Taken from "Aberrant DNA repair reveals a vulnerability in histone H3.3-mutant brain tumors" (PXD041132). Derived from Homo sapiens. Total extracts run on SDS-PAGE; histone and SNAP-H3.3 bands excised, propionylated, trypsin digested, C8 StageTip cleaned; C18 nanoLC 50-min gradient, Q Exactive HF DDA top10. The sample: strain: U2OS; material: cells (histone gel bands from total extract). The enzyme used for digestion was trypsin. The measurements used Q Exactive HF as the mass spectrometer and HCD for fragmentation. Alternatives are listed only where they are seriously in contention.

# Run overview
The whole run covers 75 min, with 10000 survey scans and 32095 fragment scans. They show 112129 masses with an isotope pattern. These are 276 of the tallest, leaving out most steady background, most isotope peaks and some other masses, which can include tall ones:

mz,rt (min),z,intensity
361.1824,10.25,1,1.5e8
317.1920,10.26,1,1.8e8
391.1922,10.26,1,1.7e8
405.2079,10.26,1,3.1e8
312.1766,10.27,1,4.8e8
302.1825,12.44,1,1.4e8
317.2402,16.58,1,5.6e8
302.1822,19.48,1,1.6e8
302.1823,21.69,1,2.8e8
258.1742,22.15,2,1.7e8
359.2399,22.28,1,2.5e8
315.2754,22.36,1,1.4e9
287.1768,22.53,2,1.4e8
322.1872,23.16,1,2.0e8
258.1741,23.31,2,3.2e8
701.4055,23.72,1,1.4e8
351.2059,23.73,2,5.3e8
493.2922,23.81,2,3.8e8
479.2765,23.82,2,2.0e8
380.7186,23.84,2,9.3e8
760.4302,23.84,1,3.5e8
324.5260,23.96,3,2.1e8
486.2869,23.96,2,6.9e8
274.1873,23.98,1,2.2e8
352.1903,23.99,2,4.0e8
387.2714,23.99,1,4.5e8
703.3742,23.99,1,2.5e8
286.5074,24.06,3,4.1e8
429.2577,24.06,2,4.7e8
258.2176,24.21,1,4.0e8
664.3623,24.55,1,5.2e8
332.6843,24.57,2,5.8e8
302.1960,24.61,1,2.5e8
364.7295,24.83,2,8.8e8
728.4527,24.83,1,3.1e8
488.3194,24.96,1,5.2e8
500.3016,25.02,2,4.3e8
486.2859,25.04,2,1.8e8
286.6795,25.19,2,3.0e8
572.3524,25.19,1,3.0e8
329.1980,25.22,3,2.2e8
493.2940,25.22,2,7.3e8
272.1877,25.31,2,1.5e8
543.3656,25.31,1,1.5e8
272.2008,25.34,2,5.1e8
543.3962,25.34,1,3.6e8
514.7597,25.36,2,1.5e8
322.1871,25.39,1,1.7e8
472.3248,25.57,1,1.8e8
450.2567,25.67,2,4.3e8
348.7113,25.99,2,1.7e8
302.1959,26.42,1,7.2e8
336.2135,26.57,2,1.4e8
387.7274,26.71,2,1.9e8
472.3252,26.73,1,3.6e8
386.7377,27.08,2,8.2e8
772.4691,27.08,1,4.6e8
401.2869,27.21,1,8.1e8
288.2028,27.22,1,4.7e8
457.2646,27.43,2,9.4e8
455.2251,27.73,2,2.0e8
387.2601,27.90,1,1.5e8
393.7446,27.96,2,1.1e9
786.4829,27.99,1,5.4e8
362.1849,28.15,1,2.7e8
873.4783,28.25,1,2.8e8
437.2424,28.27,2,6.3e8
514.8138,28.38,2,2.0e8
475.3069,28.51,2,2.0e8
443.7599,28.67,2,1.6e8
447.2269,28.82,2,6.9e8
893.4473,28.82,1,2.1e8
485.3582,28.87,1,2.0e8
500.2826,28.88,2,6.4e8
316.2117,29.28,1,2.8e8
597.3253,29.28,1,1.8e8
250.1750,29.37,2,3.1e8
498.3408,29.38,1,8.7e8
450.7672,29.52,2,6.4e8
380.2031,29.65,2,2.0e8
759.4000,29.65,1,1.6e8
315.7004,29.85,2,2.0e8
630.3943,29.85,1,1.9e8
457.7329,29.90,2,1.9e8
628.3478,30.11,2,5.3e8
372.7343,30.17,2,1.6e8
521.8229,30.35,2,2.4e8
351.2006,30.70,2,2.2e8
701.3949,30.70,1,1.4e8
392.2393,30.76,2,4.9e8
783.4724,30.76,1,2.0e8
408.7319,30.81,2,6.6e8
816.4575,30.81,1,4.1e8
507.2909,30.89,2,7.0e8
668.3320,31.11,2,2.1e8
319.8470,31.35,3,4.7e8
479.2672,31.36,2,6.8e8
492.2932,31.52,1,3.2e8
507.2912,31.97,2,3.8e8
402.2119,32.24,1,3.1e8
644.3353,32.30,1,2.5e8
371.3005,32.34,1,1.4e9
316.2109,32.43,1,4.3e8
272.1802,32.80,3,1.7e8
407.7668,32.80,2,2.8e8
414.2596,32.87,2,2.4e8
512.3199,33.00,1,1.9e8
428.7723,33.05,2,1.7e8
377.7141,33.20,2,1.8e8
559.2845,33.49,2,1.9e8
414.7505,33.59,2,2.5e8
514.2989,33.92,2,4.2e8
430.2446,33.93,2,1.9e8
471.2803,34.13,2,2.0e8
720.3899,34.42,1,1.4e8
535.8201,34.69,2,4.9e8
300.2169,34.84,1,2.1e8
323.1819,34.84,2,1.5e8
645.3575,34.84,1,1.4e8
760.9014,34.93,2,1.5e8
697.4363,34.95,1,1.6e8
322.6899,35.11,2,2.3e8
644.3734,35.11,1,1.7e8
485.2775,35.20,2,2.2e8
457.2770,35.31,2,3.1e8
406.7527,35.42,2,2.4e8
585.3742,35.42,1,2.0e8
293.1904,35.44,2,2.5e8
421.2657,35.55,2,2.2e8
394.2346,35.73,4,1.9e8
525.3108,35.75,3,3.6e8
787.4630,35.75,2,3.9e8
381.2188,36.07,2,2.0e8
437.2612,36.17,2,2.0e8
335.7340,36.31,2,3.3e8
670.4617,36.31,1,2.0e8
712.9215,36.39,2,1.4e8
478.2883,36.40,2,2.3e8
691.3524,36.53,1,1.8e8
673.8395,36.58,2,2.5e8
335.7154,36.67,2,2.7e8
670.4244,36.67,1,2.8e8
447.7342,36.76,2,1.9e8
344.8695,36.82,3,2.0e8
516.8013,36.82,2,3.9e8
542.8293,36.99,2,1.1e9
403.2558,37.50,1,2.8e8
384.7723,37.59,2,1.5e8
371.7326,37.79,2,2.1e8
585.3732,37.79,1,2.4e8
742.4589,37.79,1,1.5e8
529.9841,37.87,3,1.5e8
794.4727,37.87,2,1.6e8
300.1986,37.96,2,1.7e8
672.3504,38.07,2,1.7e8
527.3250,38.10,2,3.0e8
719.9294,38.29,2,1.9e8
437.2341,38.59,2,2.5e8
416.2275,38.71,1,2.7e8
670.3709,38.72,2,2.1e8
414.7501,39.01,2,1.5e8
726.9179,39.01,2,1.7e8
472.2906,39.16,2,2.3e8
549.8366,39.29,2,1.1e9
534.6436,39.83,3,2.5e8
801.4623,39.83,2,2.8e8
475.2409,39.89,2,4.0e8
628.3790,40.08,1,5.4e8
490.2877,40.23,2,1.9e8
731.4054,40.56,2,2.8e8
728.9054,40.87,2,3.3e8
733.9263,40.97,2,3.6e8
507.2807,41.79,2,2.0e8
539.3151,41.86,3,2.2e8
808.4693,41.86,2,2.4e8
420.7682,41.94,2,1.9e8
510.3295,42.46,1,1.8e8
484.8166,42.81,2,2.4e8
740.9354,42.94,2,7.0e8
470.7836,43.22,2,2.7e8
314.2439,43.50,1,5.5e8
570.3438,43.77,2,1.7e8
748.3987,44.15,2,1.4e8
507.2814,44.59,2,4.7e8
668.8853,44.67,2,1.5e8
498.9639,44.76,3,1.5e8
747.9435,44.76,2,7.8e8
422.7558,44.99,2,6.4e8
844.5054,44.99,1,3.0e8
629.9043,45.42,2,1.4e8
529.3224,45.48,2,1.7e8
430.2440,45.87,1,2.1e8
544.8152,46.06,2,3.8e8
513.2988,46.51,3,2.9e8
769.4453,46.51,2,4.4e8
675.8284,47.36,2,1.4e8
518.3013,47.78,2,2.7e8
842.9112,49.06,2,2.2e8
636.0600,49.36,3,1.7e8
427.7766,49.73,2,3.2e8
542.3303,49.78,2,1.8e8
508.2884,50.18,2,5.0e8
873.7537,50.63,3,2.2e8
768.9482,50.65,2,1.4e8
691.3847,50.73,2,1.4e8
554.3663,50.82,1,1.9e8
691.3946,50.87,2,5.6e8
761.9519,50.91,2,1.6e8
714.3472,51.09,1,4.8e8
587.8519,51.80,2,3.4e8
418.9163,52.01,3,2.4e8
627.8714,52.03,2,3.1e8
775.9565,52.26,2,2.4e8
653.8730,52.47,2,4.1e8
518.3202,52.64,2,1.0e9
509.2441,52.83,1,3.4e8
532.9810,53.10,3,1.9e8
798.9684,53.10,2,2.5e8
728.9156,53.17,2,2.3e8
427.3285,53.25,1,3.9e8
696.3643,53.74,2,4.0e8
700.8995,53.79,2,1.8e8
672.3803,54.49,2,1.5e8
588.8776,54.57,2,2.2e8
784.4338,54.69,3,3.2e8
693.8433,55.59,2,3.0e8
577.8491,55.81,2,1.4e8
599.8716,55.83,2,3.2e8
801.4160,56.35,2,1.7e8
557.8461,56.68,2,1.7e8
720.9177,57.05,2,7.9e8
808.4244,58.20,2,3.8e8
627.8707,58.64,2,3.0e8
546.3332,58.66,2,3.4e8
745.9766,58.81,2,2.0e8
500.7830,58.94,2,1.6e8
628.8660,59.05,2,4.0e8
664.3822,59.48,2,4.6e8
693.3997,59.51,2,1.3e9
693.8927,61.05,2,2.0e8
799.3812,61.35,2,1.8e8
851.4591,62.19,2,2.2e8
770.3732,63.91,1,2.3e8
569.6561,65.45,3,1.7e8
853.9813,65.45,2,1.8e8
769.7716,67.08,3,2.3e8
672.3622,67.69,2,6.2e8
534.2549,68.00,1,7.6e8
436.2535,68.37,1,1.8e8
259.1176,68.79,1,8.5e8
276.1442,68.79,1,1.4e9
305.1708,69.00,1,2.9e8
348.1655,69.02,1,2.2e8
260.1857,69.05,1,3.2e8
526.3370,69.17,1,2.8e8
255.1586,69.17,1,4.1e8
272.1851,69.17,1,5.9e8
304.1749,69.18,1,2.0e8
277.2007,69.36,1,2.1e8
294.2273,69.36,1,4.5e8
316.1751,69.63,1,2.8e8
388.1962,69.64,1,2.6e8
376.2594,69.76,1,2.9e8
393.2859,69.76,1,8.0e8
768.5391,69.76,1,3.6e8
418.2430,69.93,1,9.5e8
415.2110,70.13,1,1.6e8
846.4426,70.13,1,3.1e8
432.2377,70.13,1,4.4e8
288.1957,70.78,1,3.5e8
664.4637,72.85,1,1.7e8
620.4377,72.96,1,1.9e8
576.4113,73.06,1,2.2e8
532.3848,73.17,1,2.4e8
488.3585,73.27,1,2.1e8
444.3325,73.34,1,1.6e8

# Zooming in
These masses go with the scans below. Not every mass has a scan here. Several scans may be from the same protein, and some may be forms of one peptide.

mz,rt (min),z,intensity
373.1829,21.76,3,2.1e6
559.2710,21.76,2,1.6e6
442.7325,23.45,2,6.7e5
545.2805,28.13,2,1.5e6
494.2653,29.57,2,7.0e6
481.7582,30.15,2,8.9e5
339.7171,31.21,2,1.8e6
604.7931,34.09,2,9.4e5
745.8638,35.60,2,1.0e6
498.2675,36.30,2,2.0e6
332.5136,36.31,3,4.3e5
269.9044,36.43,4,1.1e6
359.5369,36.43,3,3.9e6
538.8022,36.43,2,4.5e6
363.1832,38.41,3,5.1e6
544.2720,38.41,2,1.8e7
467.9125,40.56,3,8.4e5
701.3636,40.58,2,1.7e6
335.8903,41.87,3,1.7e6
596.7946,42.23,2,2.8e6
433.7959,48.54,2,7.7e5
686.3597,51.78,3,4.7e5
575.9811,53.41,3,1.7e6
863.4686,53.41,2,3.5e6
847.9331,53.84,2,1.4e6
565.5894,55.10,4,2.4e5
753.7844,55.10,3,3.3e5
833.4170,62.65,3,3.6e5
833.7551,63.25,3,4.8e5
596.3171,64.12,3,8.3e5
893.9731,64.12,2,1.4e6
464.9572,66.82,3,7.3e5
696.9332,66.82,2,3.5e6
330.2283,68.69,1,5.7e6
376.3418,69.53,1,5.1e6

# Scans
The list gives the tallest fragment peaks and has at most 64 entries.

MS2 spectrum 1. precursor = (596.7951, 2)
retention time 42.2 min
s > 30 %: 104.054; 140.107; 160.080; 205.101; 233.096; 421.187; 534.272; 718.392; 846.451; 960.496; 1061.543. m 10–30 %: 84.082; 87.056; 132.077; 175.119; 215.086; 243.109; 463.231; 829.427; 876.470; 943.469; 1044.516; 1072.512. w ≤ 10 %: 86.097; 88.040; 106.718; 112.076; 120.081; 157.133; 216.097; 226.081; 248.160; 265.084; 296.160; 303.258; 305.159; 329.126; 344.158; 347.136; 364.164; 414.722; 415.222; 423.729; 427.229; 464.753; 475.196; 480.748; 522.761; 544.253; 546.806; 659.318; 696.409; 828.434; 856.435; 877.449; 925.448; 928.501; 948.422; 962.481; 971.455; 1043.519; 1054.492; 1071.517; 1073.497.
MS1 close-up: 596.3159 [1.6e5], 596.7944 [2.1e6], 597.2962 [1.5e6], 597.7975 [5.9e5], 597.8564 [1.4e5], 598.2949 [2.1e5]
Annotation:
imm. L/I 86.097
imm. N 87.056
imm. D 88.040
imm. M 104.054
a(2) 205.101
b(2)-H2O 215.086
int TN 216.097
b(2) 233.096
int NQ 243.109
y(2) 265.084
b(3)-H2O 329.126
int TNQ 344.158
b(3) 347.136
y(6)-H2O++ 414.722
y(6)-NH3++ 415.222
y(3) 421.187
y(6)++ 423.729
int NQK(+56.03) 427.229
b(7)++ 464.753
b(4) 475.196
y(7)++ 480.748
y(8)-NH3++ 522.761
y(4) 534.272
b(5) 659.318
y(5) 718.392
y(6)-H2O 828.434
y(6)-NH3 829.427
y(6) 846.451
b(7) 928.501
y(7)-NH3 943.469
y(7) 960.496
y(8)-H2O 1043.519
y(8)-NH3 1044.516
y(8) 1061.543
Match: MTNQK(+56.03)IRMD (0.90)

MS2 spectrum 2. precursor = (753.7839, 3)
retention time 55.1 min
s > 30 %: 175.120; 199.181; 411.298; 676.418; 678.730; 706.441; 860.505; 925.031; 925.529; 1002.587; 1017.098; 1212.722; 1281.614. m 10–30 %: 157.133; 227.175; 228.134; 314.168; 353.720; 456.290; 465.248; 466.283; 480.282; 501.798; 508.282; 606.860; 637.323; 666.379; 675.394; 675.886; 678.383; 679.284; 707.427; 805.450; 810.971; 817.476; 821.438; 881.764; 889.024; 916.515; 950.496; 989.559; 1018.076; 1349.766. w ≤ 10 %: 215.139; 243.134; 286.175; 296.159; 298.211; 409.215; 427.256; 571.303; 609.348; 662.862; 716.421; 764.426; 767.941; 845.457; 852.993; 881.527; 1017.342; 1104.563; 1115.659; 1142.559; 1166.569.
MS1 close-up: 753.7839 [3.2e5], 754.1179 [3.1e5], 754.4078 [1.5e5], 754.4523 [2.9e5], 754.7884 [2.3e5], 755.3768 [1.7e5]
Annotation:
y(1) 175.120
a(2) 199.181
b(2) 227.175
int LK(+56.03) 298.211
y(5)++ 353.720
b(3) 411.298
int LK(+56.03)E 427.256
y(8)++ 501.798
y(10)++ 606.860
y(11)++ 675.394
y(5) 706.441
y(14)++ 810.971
y(6)-NH3 817.476
y(15)++ 860.505
y(16)-NH3++ 916.515
y(16)++ 925.031
y(16)++ 13C 925.529
y(8) 1002.587
y(17)++ 1017.098
y(9) 1115.659
y(10) 1212.722
y(11) 1349.766
Match: LLK(+56.03)EVSALHPLPAQPHLK(+56.03)R (0.90)

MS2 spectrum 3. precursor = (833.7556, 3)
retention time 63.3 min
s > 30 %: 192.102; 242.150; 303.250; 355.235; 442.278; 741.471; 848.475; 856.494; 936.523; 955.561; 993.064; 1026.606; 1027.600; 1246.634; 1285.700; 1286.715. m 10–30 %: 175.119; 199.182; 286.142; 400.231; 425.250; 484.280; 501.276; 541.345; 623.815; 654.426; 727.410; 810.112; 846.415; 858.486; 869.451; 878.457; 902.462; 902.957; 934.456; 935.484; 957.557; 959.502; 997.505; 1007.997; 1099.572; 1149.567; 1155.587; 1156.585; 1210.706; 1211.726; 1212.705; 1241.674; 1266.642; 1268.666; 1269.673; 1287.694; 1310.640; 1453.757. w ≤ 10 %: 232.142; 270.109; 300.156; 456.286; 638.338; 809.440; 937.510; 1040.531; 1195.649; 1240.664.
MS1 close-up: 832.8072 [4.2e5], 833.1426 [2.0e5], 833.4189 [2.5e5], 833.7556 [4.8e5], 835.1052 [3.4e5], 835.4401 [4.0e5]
Annotation:
y(1) 175.119
b(2) 242.150
int GLE 300.156
b(3) 355.235
y(3) 400.231
b(4) 484.280
y(4) 501.276
y(5) 638.338
y(7) 848.475
y(16)-CH4SO++ 902.462
y(16)-CH4SO++ 13C 902.957
y(16)++ 934.456
y(17)++ 1007.997
Match: K(+56.03)GLEFPMTDLDM(+15.99)LSPIHTPQR via the M+1 peak (0.70); K(+56.03)GLEFPM(+15.99)TDLDMLSPIHTPQR via the M+1 peak (0.05); anything else (0.25)
Positional isomers that this scan does not fully resolve.

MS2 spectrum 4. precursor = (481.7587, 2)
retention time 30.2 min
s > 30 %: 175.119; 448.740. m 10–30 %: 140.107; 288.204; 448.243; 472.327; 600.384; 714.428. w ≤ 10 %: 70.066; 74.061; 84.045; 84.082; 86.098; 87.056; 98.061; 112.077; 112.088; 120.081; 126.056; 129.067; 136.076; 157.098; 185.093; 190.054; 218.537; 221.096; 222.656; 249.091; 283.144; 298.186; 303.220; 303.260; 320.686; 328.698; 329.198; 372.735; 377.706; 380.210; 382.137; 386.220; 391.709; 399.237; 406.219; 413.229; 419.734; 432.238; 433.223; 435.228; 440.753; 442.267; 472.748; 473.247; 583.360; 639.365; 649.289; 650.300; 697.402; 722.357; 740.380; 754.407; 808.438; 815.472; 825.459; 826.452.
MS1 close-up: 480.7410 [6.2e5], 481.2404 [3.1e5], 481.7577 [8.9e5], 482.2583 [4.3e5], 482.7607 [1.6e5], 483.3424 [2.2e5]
Annotation:
imm. T 74.061
imm. Q-NH3 84.045
imm. L/I 86.098
imm. N 87.056
imm. R-NH3 112.088
y(1) 175.119
b(2)-CH4SO 185.093
a(2) 221.096
b(2) 249.091
y(2) 288.204
y(6)-H2O++ 399.237
y(3) 472.327
p-NH3++ 473.247
y(4)-NH3 583.360
y(4) 600.384
y(5)-NH3 697.402
y(5) 714.428
y(6) 815.472
Match: M(+15.99)TNQK(+56.03)IR (0.90)

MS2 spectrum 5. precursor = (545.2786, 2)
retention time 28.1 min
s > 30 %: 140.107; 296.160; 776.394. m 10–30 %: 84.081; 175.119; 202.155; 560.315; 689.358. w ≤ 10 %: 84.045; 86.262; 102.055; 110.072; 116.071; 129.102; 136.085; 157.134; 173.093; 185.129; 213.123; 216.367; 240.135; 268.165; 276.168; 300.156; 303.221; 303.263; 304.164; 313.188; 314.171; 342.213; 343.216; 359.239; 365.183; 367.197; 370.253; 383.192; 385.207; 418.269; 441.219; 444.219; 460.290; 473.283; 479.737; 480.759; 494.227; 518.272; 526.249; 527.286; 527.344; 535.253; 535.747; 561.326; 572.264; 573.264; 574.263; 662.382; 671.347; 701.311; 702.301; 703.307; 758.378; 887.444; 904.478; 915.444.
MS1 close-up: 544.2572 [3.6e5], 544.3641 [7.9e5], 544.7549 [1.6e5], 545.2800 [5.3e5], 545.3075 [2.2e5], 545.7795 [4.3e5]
Annotation:
imm. E-H2O 84.045
a(1) 102.055
y(1) 175.119
b(2)-H2O 296.160
b(2) 314.171
y(2)-NH3 342.213
y(2) 359.239
b(3)-H2O 383.192
y(3) 473.283
y(7)++ 480.759
y(4) 560.315
y(5)-H2O 671.347
y(5) 689.358
y(6)-H2O 758.378
y(6) 776.394
a(7) 887.444
b(7) 915.444
Match: EK(+56.03)SESNK(+56.03)R (0.90)

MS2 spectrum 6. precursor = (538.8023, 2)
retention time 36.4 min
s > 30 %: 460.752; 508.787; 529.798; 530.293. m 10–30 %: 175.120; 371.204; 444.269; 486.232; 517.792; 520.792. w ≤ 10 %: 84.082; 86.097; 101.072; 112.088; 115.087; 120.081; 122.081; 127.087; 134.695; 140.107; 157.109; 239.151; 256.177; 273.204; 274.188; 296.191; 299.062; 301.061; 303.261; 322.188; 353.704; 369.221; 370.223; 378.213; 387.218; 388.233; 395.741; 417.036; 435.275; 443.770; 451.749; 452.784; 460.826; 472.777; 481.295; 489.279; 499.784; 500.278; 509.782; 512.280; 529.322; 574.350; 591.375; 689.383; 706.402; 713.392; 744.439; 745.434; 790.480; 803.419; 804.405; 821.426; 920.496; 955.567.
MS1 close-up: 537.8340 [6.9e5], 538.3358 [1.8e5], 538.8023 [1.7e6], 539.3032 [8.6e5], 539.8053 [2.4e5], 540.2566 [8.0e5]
Annotation:
imm. L/I 86.097
imm. R-NH3 112.088
imm. F 120.081
y(1)-H2O 157.109
y(1) 175.120
b(2)-NH3 239.151
b(2) 256.177
y(4)++ 296.191
y(2) 322.188
y(5)++ 353.704
b(3) 371.204
b(6)++ 378.213
b(7)++ 451.749
b(4) 486.232
p-H2O++ 529.798
p-NH3++ 530.293
y(4)-NH3 574.350
y(4) 591.375
y(5) 706.402
y(6)-H2O 803.419
y(6)-NH3 804.405
y(6) 821.426
Match: VRDDLRFR (0.95)

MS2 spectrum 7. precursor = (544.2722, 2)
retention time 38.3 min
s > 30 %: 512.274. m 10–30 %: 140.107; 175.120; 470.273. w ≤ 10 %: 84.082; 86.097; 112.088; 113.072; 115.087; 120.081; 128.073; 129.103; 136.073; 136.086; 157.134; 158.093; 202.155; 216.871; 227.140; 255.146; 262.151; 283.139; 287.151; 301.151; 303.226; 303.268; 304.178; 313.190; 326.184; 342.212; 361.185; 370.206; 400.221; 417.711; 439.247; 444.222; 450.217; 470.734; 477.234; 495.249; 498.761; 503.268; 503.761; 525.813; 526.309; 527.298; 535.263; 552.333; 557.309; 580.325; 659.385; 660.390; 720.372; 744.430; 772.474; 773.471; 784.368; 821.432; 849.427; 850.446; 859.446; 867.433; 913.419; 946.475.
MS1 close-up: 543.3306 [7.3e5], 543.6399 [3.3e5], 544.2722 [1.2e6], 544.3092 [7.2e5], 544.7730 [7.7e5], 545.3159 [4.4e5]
Annotation:
imm. L/I 86.097
imm. R-NH3 112.088
imm. F 120.081
y(1)-NH3 158.093
y(1) 175.120
b(2)-NH3 287.151
b(2) 304.178
y(3) 361.185
a(3) 439.247
y(4)-CH4SO 444.222
b(3)-NH3 450.217
y(7)++ 470.734
p-CH4SO++ 512.274
p-H2O++ 535.263
a(4) 552.333
y(5)-CH4SO 557.309
b(4) 580.325
y(6)-CH4SO 720.372
b(6) 784.368
b(7)-CH4SO 849.427
b(7) 913.419
Match: FRYLM(+15.99)GER (0.99)

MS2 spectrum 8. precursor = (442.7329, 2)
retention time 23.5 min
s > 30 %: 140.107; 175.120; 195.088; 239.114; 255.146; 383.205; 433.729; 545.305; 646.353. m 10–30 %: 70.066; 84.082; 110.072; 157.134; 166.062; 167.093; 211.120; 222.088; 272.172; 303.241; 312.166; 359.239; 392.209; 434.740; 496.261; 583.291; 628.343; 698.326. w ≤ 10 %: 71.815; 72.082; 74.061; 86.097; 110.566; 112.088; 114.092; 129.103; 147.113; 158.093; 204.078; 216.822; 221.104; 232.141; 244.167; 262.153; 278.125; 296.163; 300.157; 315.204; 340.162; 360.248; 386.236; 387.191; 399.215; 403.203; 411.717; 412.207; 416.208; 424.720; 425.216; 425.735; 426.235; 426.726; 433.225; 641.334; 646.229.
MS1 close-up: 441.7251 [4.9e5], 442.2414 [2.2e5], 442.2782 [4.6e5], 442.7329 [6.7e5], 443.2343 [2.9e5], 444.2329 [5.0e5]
Annotation:
a(1) 74.061
imm. H 110.072
imm. R-NH3 112.088
y(1)-NH3 158.093
y(1) 175.120
a(2) 211.120
b(2)-H2O 221.104
b(2) 239.114
a(3) 312.166
b(3) 340.162
y(2) 359.239
y(6)-H2O++ 383.205
y(6)++ 392.209
p-H2O++ 433.729
y(4) 545.305
y(5)-H2O 628.343
y(5) 646.353
Match: THTGEK(+56.03)R (0.90)

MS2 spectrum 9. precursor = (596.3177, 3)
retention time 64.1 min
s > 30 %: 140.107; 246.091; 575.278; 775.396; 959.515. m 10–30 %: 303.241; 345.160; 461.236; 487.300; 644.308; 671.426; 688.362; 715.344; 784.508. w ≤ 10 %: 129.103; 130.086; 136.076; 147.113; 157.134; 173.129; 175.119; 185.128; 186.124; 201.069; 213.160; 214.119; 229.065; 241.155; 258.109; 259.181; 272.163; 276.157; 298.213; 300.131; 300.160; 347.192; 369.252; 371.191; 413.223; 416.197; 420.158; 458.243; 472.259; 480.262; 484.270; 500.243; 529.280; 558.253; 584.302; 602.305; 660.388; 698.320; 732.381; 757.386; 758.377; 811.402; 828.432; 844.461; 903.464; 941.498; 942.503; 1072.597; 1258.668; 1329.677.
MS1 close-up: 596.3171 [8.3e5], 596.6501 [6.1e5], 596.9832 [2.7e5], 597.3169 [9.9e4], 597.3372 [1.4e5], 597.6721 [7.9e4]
Annotation:
y(1)-H2O 129.103
y(1)-NH3 130.086
y(1) 147.113
int LA-CO 157.134
int LA 185.128
int NV-CO 186.124
int VL 213.160
int NV 214.119
b(2)-NH3 229.065
b(2) 246.091
int ADA 258.109
int K(+56.03)S 272.163
y(2) 276.157
int LK(+56.03) 298.213
int NNA 300.131
b(3) 345.160
y(3) 347.192
int ALK(+56.03) 369.252
int LADA 371.191
b(4) 458.243
y(4) 461.236
y(8)++ 480.262
b(5) 529.280
y(5)-NH3 558.253
y(5) 575.278
b(6) 644.308
y(6) 688.362
b(7)-NH3 698.320
b(7) 715.344
y(7)-H2O 757.386
y(7) 775.396
b(8)-NH3 811.402
b(8) 828.432
y(8)-H2O 941.498
y(8)-H2O 13C 942.503
y(8) 959.515
y(9) 1072.597
y(11) 1258.668
Match: MNVLADALK(+56.03)SINNAEK (0.90)

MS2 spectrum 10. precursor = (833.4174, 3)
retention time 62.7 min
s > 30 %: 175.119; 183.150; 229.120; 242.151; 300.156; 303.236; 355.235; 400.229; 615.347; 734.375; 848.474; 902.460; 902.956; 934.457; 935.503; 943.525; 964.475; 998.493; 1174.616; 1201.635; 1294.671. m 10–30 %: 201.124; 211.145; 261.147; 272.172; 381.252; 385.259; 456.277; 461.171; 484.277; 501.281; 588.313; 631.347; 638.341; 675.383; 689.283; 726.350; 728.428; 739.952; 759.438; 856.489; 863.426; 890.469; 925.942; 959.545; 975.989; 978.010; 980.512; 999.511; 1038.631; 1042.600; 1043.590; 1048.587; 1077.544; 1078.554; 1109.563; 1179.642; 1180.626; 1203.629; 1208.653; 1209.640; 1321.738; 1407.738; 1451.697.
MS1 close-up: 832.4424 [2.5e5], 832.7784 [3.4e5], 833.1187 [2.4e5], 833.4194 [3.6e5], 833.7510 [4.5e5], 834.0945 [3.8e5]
Annotation:
y(1) 175.119
b(2) 242.151
int GLE 300.156
b(3) 355.235
y(3) 400.229
int PM(+15.99)TD 461.171
b(4) 484.277
y(4) 501.281
b(5) 631.347
y(5) 638.341
int PM(+15.99)TDLD 689.283
y(7) 848.474
y(16)-CH4SO++ 902.460
y(16)-CH4SO++ 13C 902.956
y(16)-NH3++ 925.942
y(16)++ 934.457
y(8) 935.503
y(9) 1048.587
y(10) 1179.642
y(11) 1294.671
y(12) 1407.738
Match: K(+56.03)GLEFPM(+15.99)TDLDMLSPIHTPQR (0.85); anything else (0.15)

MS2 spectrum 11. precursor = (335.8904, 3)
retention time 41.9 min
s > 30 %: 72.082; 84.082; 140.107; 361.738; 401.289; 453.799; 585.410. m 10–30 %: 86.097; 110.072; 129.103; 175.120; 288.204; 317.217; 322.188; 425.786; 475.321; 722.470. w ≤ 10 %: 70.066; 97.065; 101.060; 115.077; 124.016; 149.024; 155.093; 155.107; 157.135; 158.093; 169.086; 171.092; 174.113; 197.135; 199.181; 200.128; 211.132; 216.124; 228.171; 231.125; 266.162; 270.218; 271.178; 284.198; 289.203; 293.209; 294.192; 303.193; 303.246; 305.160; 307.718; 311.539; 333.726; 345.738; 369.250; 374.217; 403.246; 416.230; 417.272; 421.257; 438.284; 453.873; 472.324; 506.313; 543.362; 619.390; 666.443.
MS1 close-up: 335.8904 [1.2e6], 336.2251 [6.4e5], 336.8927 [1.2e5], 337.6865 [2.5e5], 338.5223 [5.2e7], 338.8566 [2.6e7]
Annotation:
imm. V 72.082
imm. L/I 86.097
imm. H 110.072
y(1)-NH3 158.093
y(1) 175.120
b(3)++ 211.132
y(2)-NH3 271.178
b(2) 284.198
y(2) 288.204
y(4)++ 293.209
int K(+56.03)H-CO 294.192
b(4)++ 303.193
int K(+56.03)H 322.188
y(5)++ 361.738
y(3) 401.289
b(3)-H2O 403.246
b(3) 421.257
y(6)++ 453.799
int K(+56.03)HK(+56.03) 506.313
y(4) 585.410
int K(+56.03)HK(+56.03)L 619.390
y(5) 722.470
Match: VK(+56.03)HK(+56.03)LLR (0.85); anything else (0.15)

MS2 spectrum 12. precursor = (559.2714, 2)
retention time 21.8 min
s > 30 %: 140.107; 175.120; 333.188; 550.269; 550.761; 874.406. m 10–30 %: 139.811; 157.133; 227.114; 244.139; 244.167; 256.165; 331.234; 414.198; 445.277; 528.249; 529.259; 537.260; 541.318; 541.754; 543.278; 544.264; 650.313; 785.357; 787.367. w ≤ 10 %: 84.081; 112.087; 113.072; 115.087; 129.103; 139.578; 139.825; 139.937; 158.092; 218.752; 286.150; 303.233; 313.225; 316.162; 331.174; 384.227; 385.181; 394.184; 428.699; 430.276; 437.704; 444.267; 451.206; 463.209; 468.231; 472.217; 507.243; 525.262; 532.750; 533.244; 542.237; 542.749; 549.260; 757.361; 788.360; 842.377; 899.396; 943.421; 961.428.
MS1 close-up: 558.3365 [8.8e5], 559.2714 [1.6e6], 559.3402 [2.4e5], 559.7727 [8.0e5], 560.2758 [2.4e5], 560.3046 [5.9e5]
Annotation:
imm. R-NH3 112.087
y(1)-NH3 158.092
y(1) 175.120
b(2)-NH3 227.114
b(2) 244.139
y(3)-NH3 316.162
b(3) 331.174
y(3) 333.188
y(7)-H2O++ 385.181
y(7)++ 394.184
y(8)-H2O++ 428.699
y(8)++ 437.704
b(4)-NH3 451.206
b(9)-H2O++ 463.209
b(4) 468.231
b(9)++ 472.217
y(9)-NH3++ 507.243
y(5) 549.260
p-H2O++ 550.269
p-NH3++ 550.761
y(6) 650.313
a(7) 757.361
b(7) 785.357
y(7) 787.367
b(8) 842.377
y(8) 874.406
b(9) 943.421
Match: SRSHTSEGTR (0.99)

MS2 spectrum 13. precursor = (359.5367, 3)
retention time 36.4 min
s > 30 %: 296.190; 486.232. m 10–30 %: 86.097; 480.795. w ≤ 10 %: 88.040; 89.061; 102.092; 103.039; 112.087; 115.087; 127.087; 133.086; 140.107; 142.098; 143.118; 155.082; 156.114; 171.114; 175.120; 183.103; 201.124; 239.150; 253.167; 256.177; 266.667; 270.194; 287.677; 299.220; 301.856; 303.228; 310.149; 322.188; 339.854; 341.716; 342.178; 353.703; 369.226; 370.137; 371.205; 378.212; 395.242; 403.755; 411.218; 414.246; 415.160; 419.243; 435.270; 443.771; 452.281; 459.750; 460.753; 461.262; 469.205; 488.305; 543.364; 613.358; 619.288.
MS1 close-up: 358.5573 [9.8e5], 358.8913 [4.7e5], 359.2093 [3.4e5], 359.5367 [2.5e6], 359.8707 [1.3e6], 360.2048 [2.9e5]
The same neutral mass as scan 6, in a different charge state and at about the same time. Recurring here: that scan's b(2), b(3), b(4), b(6)++, y(1), y(2), y(4)++ and y(5)++.
Annotation:
imm. L/I 86.097
imm. D 88.040
imm. R-NH3 112.087
y(1) 175.120
b(2)-NH3 239.150
b(2) 256.177
int LR 270.194
y(4)-NH3++ 287.677
y(4)++ 296.190
y(2) 322.188
y(5)++ 353.703
b(3) 371.205
b(6)++ 378.212
y(6)++ 411.218
y(3)-NH3 461.262
b(4)-NH3 469.205
b(4) 486.232
Match: VRDDLRFR (0.99)

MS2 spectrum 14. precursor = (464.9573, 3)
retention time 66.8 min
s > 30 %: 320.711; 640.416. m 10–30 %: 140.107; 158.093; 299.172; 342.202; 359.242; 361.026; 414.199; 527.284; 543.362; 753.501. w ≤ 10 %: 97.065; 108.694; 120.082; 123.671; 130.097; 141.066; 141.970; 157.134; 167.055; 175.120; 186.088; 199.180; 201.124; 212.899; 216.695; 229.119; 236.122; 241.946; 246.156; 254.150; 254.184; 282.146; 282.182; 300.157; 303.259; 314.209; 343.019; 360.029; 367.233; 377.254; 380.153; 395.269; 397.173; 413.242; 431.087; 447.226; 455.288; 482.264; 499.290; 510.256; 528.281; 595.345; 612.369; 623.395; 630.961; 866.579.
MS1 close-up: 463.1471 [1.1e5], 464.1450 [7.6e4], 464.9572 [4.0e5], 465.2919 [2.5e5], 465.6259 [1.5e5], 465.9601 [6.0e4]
Annotation:
a(2) 158.093
y(1) 175.120
b(2) 186.088
int LD-CO 201.124
int LD 229.119
y(2) 246.156
b(3)-NH3 282.146
int PK(+56.03) 282.182
b(3) 299.172
int ALD 300.157
y(5)++ 320.711
int LDL 342.202
y(3) 359.242
y(6)++ 377.254
int LPK(+56.03) 395.269
b(4)-NH3 397.173
int ALDL 413.242
b(4) 414.199
int LDLL 455.288
a(5) 499.290
b(5)-NH3 510.256
b(5) 527.284
y(4) 543.362
y(5)-NH3 623.395
y(5) 640.416
y(6) 753.501
y(7) 866.579
Match: NALDLLLPK(+56.03)LAR (0.90)

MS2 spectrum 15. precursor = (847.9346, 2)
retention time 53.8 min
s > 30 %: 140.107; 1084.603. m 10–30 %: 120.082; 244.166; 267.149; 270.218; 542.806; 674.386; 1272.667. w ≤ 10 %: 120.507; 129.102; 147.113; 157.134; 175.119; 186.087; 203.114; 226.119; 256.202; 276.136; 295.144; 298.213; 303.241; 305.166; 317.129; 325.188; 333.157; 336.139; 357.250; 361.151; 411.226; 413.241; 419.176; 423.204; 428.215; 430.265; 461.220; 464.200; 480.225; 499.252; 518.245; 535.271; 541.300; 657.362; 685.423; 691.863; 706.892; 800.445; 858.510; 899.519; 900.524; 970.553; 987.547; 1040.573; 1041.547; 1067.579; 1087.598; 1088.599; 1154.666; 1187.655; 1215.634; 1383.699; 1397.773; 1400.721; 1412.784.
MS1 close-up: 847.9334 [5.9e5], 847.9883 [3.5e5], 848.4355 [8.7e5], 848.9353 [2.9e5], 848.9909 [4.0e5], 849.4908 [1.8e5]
Annotation:
imm. F 120.082
y(1) 175.119
int QG 186.087
a(2) 267.149
int FQ 276.136
b(2) 295.144
int QGM 317.129
int FQG 333.157
int PEK(+56.03) 411.226
b(3) 423.204
int FQGM 464.200
b(4) 480.225
y(9)++ 542.806
y(6)-NH3 657.362
y(6) 674.386
y(12)-H2O++ 691.863
y(7) 858.510
y(8) 987.547
y(9)-NH3 1067.579
y(9) 1084.603
y(10) 1215.634
y(11) 1272.667
y(12)-NH3 1383.699
y(12) 1400.721
Match: FFQGMPEK(+56.03)PTTTVR (0.90)

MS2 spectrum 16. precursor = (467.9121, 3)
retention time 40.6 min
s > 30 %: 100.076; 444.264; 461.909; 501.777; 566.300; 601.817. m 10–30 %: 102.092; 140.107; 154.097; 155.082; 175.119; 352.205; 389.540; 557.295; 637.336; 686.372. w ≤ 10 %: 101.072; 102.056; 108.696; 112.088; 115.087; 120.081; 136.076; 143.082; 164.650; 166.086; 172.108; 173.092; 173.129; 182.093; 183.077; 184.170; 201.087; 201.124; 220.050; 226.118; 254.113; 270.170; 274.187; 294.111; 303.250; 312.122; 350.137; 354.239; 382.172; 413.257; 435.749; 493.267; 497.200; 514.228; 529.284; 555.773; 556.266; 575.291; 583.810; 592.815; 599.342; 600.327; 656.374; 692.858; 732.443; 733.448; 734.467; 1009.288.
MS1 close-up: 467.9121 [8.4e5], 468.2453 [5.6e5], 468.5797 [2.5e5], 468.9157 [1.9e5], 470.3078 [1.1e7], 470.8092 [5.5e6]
Annotation:
a(1) 101.072
imm. E 102.056
imm. R-NH3 112.088
int AA-CO 115.087
int AA 143.082
a(2) 172.108
int AE-CO 173.092
y(1) 175.119
b(2)-H2O 182.093
b(2)-NH3 183.077
int AE 201.087
b(3)-NH3 254.113
y(2) 274.187
y(5)++ 352.205
b(4)-H2O 382.172
y(3)-NH3 413.257
y(6)-NH3++ 435.749
y(6)++ 444.264
p-H2O+++ 461.909
y(7)-NH3++ 493.267
b(5)-H2O 497.200
y(7)++ 501.777
b(9)-H2O++ 555.773
b(9)-NH3++ 556.266
y(8)-H2O++ 557.295
y(8)++ 566.300
y(9)-H2O++ 592.815
y(4)-NH3 599.342
y(9)++ 601.817
y(10)++ 637.336
y(5)-NH3 686.372
Match: QAAEDK(+56.03)SWRVR (0.90)

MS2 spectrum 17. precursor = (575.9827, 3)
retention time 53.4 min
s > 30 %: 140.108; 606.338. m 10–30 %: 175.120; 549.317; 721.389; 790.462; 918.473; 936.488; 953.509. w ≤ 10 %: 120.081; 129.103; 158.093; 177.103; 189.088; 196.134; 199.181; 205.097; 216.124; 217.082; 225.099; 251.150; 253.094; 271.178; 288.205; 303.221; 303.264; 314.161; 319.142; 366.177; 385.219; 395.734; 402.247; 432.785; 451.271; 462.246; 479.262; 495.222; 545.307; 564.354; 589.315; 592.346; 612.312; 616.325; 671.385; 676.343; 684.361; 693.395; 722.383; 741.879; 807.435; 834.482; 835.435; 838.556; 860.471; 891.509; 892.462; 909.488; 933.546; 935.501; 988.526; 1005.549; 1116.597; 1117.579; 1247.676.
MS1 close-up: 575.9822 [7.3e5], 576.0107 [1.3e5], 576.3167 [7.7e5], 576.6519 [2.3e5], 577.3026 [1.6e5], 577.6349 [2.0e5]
Annotation:
imm. F 120.081
y(1)-NH3 158.093
y(1) 175.120
int GF-CO 177.103
a(2) 199.181
int GF 205.097
int DH-CO 225.099
int HL 251.150
int DH 253.094
y(2)-NH3 271.178
y(2) 288.205
int GFN 319.142
int IDH 366.177
y(3)-NH3 385.219
y(6)++ 395.734
y(3) 402.247
a(4) 451.271
b(4) 479.262
int DHLE 495.222
y(4) 549.317
a(5) 564.354
b(10)++ 589.315
b(5) 592.346
y(5) 606.338
y(11)-NH3++ 684.361
a(6) 693.395
b(6) 721.389
y(12)-NH3++ 741.879
y(6) 790.462
a(7) 807.435
b(7) 835.435
y(7) 891.509
b(8)-H2O 918.473
b(8) 936.488
y(8)-NH3 988.526
y(8) 1005.549
y(9)-H2O 1116.597
y(9)-NH3 1117.579
y(10) 1247.676
Match: LIDHLENTK(+56.03)GFNLR (0.90)

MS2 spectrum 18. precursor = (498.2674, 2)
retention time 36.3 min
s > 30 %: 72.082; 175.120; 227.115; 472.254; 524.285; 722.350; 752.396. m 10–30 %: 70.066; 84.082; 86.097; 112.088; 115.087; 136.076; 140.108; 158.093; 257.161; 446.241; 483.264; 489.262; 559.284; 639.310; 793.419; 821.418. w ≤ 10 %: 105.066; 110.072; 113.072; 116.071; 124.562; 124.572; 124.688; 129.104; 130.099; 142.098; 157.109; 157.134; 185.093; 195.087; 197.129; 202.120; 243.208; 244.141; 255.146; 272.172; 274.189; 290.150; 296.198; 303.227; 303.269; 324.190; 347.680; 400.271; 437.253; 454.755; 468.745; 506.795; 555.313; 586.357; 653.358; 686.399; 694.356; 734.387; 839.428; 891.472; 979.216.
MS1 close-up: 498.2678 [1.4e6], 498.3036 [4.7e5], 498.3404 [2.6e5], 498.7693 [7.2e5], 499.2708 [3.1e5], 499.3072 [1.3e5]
Annotation:
imm. V 72.082
imm. L/I 86.097
imm. R-NH3 112.088
imm. Y 136.076
y(1)-H2O 157.109
y(1)-NH3 158.093
y(1) 175.120
b(2)-NH3 227.115
b(2) 244.141
y(2)-NH3 257.161
y(2) 274.189
y(3) 437.253
y(7)-NH3++ 446.241
y(7)++ 454.755
b(4) 472.254
p-H2O++ 489.262
y(4) 524.285
b(5) 559.284
y(5) 639.310
a(6) 694.356
b(6) 722.350
y(6)-H2O 734.387
y(6) 752.396
a(7) 793.419
b(7) 821.418
y(7)-NH3 891.472
Match: SRLDSYVR (0.99)

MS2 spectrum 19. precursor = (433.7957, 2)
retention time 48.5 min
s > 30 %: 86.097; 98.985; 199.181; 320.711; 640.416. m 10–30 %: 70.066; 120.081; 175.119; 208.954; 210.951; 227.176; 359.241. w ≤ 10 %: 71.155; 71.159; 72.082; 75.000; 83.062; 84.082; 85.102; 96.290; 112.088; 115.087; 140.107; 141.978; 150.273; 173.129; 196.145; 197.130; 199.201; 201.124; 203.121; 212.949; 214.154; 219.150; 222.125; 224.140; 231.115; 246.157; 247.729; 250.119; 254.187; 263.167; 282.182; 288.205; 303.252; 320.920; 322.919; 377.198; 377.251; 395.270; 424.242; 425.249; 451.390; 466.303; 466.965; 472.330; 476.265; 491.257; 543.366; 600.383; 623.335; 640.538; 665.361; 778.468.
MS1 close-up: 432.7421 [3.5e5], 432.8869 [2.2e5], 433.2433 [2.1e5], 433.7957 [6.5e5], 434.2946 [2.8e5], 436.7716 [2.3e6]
Relative to scan 14, the neutral mass is about 526.27 Da lighter. The peaks in common include scan 14's y(1), y(2), y(3), y(4), y(5), y(5)++ and y(6)++.
Annotation:
imm. P 70.066
imm. L/I 86.097
imm. R-NH3 112.088
y(1) 175.119
a(2) 199.181
b(2) 227.176
y(2) 246.157
int PK(+56.03)-CO 254.187
int PK(+56.03) 282.182
y(5)++ 320.711
y(3) 359.241
y(6)++ 377.251
int LPK(+56.03) 395.270
int PK(+56.03)LA 466.303
y(4) 543.366
y(5) 640.416
Match: LLPK(+56.03)LAR (0.90)

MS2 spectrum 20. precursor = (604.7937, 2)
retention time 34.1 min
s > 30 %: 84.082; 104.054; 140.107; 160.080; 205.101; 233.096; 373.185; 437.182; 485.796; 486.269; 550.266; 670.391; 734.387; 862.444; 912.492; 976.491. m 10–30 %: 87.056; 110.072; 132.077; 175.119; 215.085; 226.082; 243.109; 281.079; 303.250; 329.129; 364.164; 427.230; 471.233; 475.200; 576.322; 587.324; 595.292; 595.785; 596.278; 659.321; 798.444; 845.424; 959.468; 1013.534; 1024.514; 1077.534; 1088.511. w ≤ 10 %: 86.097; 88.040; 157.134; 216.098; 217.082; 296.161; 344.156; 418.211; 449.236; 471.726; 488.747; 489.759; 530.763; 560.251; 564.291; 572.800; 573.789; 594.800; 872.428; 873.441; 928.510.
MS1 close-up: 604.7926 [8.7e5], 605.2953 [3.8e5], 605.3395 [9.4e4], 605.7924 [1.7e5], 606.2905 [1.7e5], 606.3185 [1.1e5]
Against scan 1, this peptide measures about 16.00 Da heavier. Shared peaks include that scan's b(2), b(4), b(5) and b(7). Moved by the same mass: that scan's y(2) to 281.079, y(3) to 437.182, y(4) to 550.266, y(5) to 734.387, y(6) to 862.444.
Annotation:
imm. L/I 86.097
imm. N 87.056
imm. D 88.040
imm. M 104.054
a(2) 205.101
b(2)-H2O 215.085
int TN 216.098
y(2)-CH4SO 217.082
b(2) 233.096
int NQ 243.109
y(2) 281.079
b(3)-H2O 329.129
int TNQ 344.156
y(3)-CH4SO 373.185
int NQK(+56.03) 427.230
y(3) 437.182
b(4) 475.200
y(4)-CH4SO 486.269
y(7)++ 488.747
y(8)-NH3++ 530.763
y(4) 550.266
p-H2O++ 595.785
p-NH3++ 596.278
b(5) 659.321
y(5)-CH4SO 670.391
y(5) 734.387
y(6)-CH4SO 798.444
y(6)-NH3 845.424
y(6) 862.444
y(7)-CH4SO 912.492
b(7) 928.510
y(7)-NH3 959.468
y(7) 976.491
y(8)-CH4SO 1013.534
y(8) 1077.534
Match: MTNQK(+56.03)IRM(+15.99)D (0.90)

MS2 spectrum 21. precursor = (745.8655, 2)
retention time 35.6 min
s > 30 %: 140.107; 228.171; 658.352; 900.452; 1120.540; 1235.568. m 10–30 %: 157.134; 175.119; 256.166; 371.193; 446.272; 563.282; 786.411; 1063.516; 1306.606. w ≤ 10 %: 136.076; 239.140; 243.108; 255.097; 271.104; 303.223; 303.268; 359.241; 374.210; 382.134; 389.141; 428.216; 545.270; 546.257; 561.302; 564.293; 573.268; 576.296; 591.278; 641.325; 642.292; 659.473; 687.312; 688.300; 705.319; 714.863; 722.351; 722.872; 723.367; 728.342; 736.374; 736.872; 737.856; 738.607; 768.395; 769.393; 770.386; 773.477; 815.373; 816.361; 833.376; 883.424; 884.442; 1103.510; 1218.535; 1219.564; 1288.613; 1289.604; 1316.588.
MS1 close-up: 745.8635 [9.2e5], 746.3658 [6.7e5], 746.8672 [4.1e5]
Annotation:
imm. Y 136.076
a(1) 157.134
y(1) 175.119
a(2) 228.171
b(2)-NH3 239.140
int NQ 243.108
b(2) 256.166
y(2) 359.241
b(3) 371.193
b(4) 428.216
y(3) 446.272
y(4) 561.302
a(5) 563.282
b(5)-H2O 573.268
b(5) 591.278
y(5)-NH3 641.325
y(5) 658.352
b(6)-H2O 687.312
b(6)-NH3 688.300
b(6) 705.319
y(6)-H2O 768.395
y(6) 786.411
b(7)-H2O 815.373
b(7)-NH3 816.361
b(7) 833.376
y(7)-NH3 883.424
y(7) 900.452
y(8) 1063.516
y(9)-NH3 1103.510
y(9) 1120.540
y(10)-NH3 1218.535
y(10) 1235.568
y(11) 1306.606
Match: (+56.03)-KADGYNQPDSK(+56.03)R (0.50); K(+56.03)ADGYNQPDSK(+56.03)R (0.40)
Positional isomers that this scan does not fully resolve.

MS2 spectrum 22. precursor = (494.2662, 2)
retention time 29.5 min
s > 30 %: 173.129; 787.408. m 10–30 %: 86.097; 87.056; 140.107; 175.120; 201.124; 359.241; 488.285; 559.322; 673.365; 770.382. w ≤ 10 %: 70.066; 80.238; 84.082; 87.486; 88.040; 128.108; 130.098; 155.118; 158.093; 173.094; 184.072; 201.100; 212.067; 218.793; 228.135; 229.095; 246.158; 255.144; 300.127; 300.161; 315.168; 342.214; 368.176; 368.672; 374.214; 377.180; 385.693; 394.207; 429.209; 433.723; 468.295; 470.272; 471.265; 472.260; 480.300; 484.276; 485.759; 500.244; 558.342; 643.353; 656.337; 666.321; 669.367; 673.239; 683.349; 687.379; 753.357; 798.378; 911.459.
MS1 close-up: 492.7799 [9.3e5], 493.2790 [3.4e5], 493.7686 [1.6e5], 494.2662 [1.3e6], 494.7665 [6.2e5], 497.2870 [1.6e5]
Annotation:
imm. L/I 86.097
imm. N 87.056
y(1)-NH3 158.093
a(2) 173.129
y(1) 175.120
int NN-CO 201.100
b(2) 201.124
int IN 228.135
int NN 229.095
b(3) 315.168
y(2)-NH3 342.214
y(2) 359.241
y(6)-NH3++ 385.693
y(6)++ 394.207
b(4) 429.209
y(3)-H2O 470.272
y(3) 488.285
b(5) 500.244
y(4) 559.322
y(5)-NH3 656.337
y(5) 673.365
y(6)-NH3 770.382
y(6) 787.408
Match: SINNAEK(+56.03)R (0.90)

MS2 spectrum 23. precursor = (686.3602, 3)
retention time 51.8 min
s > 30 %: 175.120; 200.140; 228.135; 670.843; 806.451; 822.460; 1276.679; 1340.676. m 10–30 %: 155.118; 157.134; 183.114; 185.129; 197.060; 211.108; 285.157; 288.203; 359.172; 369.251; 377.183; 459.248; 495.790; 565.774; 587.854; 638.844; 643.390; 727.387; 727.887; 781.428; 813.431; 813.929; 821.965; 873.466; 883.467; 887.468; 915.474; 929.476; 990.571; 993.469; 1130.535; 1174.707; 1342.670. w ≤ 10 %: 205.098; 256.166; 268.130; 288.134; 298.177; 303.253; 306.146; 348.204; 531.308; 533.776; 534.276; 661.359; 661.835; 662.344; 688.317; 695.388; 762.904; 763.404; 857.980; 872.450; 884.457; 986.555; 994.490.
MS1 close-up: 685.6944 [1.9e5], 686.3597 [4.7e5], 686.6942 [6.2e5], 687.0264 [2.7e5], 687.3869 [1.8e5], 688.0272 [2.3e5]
Annotation:
int AI-CO 157.134
y(1) 175.120
int AI 185.129
a(2) 200.140
int GF 205.098
b(2)-NH3 211.108
b(2) 228.135
b(3)-NH3 268.130
b(3) 285.157
int GFT-H2O 288.134
int GFT 306.146
int PLH 348.204
int GFTA 377.183
y(9)-CH4SO++ 533.776
y(9)-CH4SO++ 13C 534.276
y(9)++ 565.774
y(11)-CH4SO++ 638.844
y(5) 661.359
y(11)-H2O++ 661.835
y(11)++ 670.843
y(12)-CH4SO++ 695.388
y(12)++ 727.387
y(12)++ 13C 727.887
y(13)++ 762.904
y(13)++ 13C 763.404
y(14)-CH4SO++ 781.428
y(14)++ 813.431
y(14)++ 13C 813.929
y(16)++ 915.474
y(9) 1130.535
y(11)-CH4SO 1276.679
y(11) 1340.676
Match: NLGFTAIPLHGQM(+15.99)SQSK(+56.03)R (0.75); anything else (0.25)

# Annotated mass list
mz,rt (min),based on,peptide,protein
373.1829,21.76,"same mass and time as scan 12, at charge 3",SRSHTSEGTR,NDRG1
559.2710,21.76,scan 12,SRSHTSEGTR,NDRG1
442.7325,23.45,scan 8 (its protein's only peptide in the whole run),THTGEK(+56.03)R,KLF16 (or a close relative) (rests on one peptide)
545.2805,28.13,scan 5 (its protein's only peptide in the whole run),EK(+56.03)SESNK(+56.03)R,CBX5 (rests on one peptide)
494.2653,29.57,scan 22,SINNAEK(+56.03)R,RPS15A
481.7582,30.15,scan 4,M(+15.99)TNQK(+56.03)IR,ATP6AP2
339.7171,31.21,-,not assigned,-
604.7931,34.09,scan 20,MTNQK(+56.03)IRM(+15.99)D,ATP6AP2
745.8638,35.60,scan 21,(+56.03)-KADGYNQPDSK(+56.03)R (site uncertain),HNRNPR (or a close relative)
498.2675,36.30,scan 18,SRLDSYVR,TRAPPC1
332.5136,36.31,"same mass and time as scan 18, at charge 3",SRLDSYVR,TRAPPC1
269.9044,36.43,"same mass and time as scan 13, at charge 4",VRDDLRFR,ADSL
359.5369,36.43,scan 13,VRDDLRFR,ADSL
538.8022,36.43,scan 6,VRDDLRFR,ADSL
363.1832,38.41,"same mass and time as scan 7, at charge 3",FRYLM(+15.99)GER,LDHA
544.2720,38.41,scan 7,FRYLM(+15.99)GER,LDHA
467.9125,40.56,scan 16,QAAEDK(+56.03)SWRVR,PPP2R1A (or a close relative)
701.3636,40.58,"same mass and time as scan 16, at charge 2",QAAEDK(+56.03)SWRVR,PPP2R1A (or a close relative)
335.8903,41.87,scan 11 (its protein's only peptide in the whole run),VK(+56.03)HK(+56.03)LLR,SUCLG1 (rests on one peptide)
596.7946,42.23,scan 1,MTNQK(+56.03)IRMD,ATP6AP2
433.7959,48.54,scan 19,LLPK(+56.03)LAR,ADSL (or a close relative)
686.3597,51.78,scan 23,NLGFTAIPLHGQM(+15.99)SQSK(+56.03)R (uncertain),"DDX47, if the peptide is right"
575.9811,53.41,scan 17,LIDHLENTK(+56.03)GFNLR,DDX47
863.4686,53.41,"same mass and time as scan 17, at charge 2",LIDHLENTK(+56.03)GFNLR,DDX47
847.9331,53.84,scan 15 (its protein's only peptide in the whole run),FFQGMPEK(+56.03)PTTTVR,MSH2 (rests on one peptide)
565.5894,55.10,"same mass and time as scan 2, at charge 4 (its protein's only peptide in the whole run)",LLK(+56.03)EVSALHPLPAQPHLK(+56.03)R,ADAT3 (rests on one peptide)
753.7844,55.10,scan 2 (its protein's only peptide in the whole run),LLK(+56.03)EVSALHPLPAQPHLK(+56.03)R,ADAT3 (rests on one peptide)
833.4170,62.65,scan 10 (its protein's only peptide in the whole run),K(+56.03)GLEFPM(+15.99)TDLDMLSPIHTPQR,TOM1 (rests on one peptide)
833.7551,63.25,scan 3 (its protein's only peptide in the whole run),K(+56.03)GLEFPMTDLDM(+15.99)LSPIHTPQR via the M+1 peak (uncertain),"TOM1, if the peptide is right (rests on one peptide)"
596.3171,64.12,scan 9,MNVLADALK(+56.03)SINNAEK,RPS15A
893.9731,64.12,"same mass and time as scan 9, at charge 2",MNVLADALK(+56.03)SINNAEK,RPS15A
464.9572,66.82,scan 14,NALDLLLPK(+56.03)LAR,ADSL
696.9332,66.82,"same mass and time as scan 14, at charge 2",NALDLLLPK(+56.03)LAR,ADSL
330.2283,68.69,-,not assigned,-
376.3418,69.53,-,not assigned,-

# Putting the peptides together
- Scans 1, 4 and 20: 2 peptides of Renin receptor (ATP6AP2, O75787). These scans cover residues 342-350 of its 350 residues.
- Scans 6, 13, 14 and 19: 3 peptides of Adenylosuccinate lyase (ADSL, P30566). These scans cover residues 126-137 and 189-196 of its 484 residues. 1 of the peptides could also come from a close relative.
- Scans 9 and 22: 2 peptides of Small ribosomal subunit protein uS8 (RPS15A, P62244). These scans cover residues 4-20 of its 130 residues.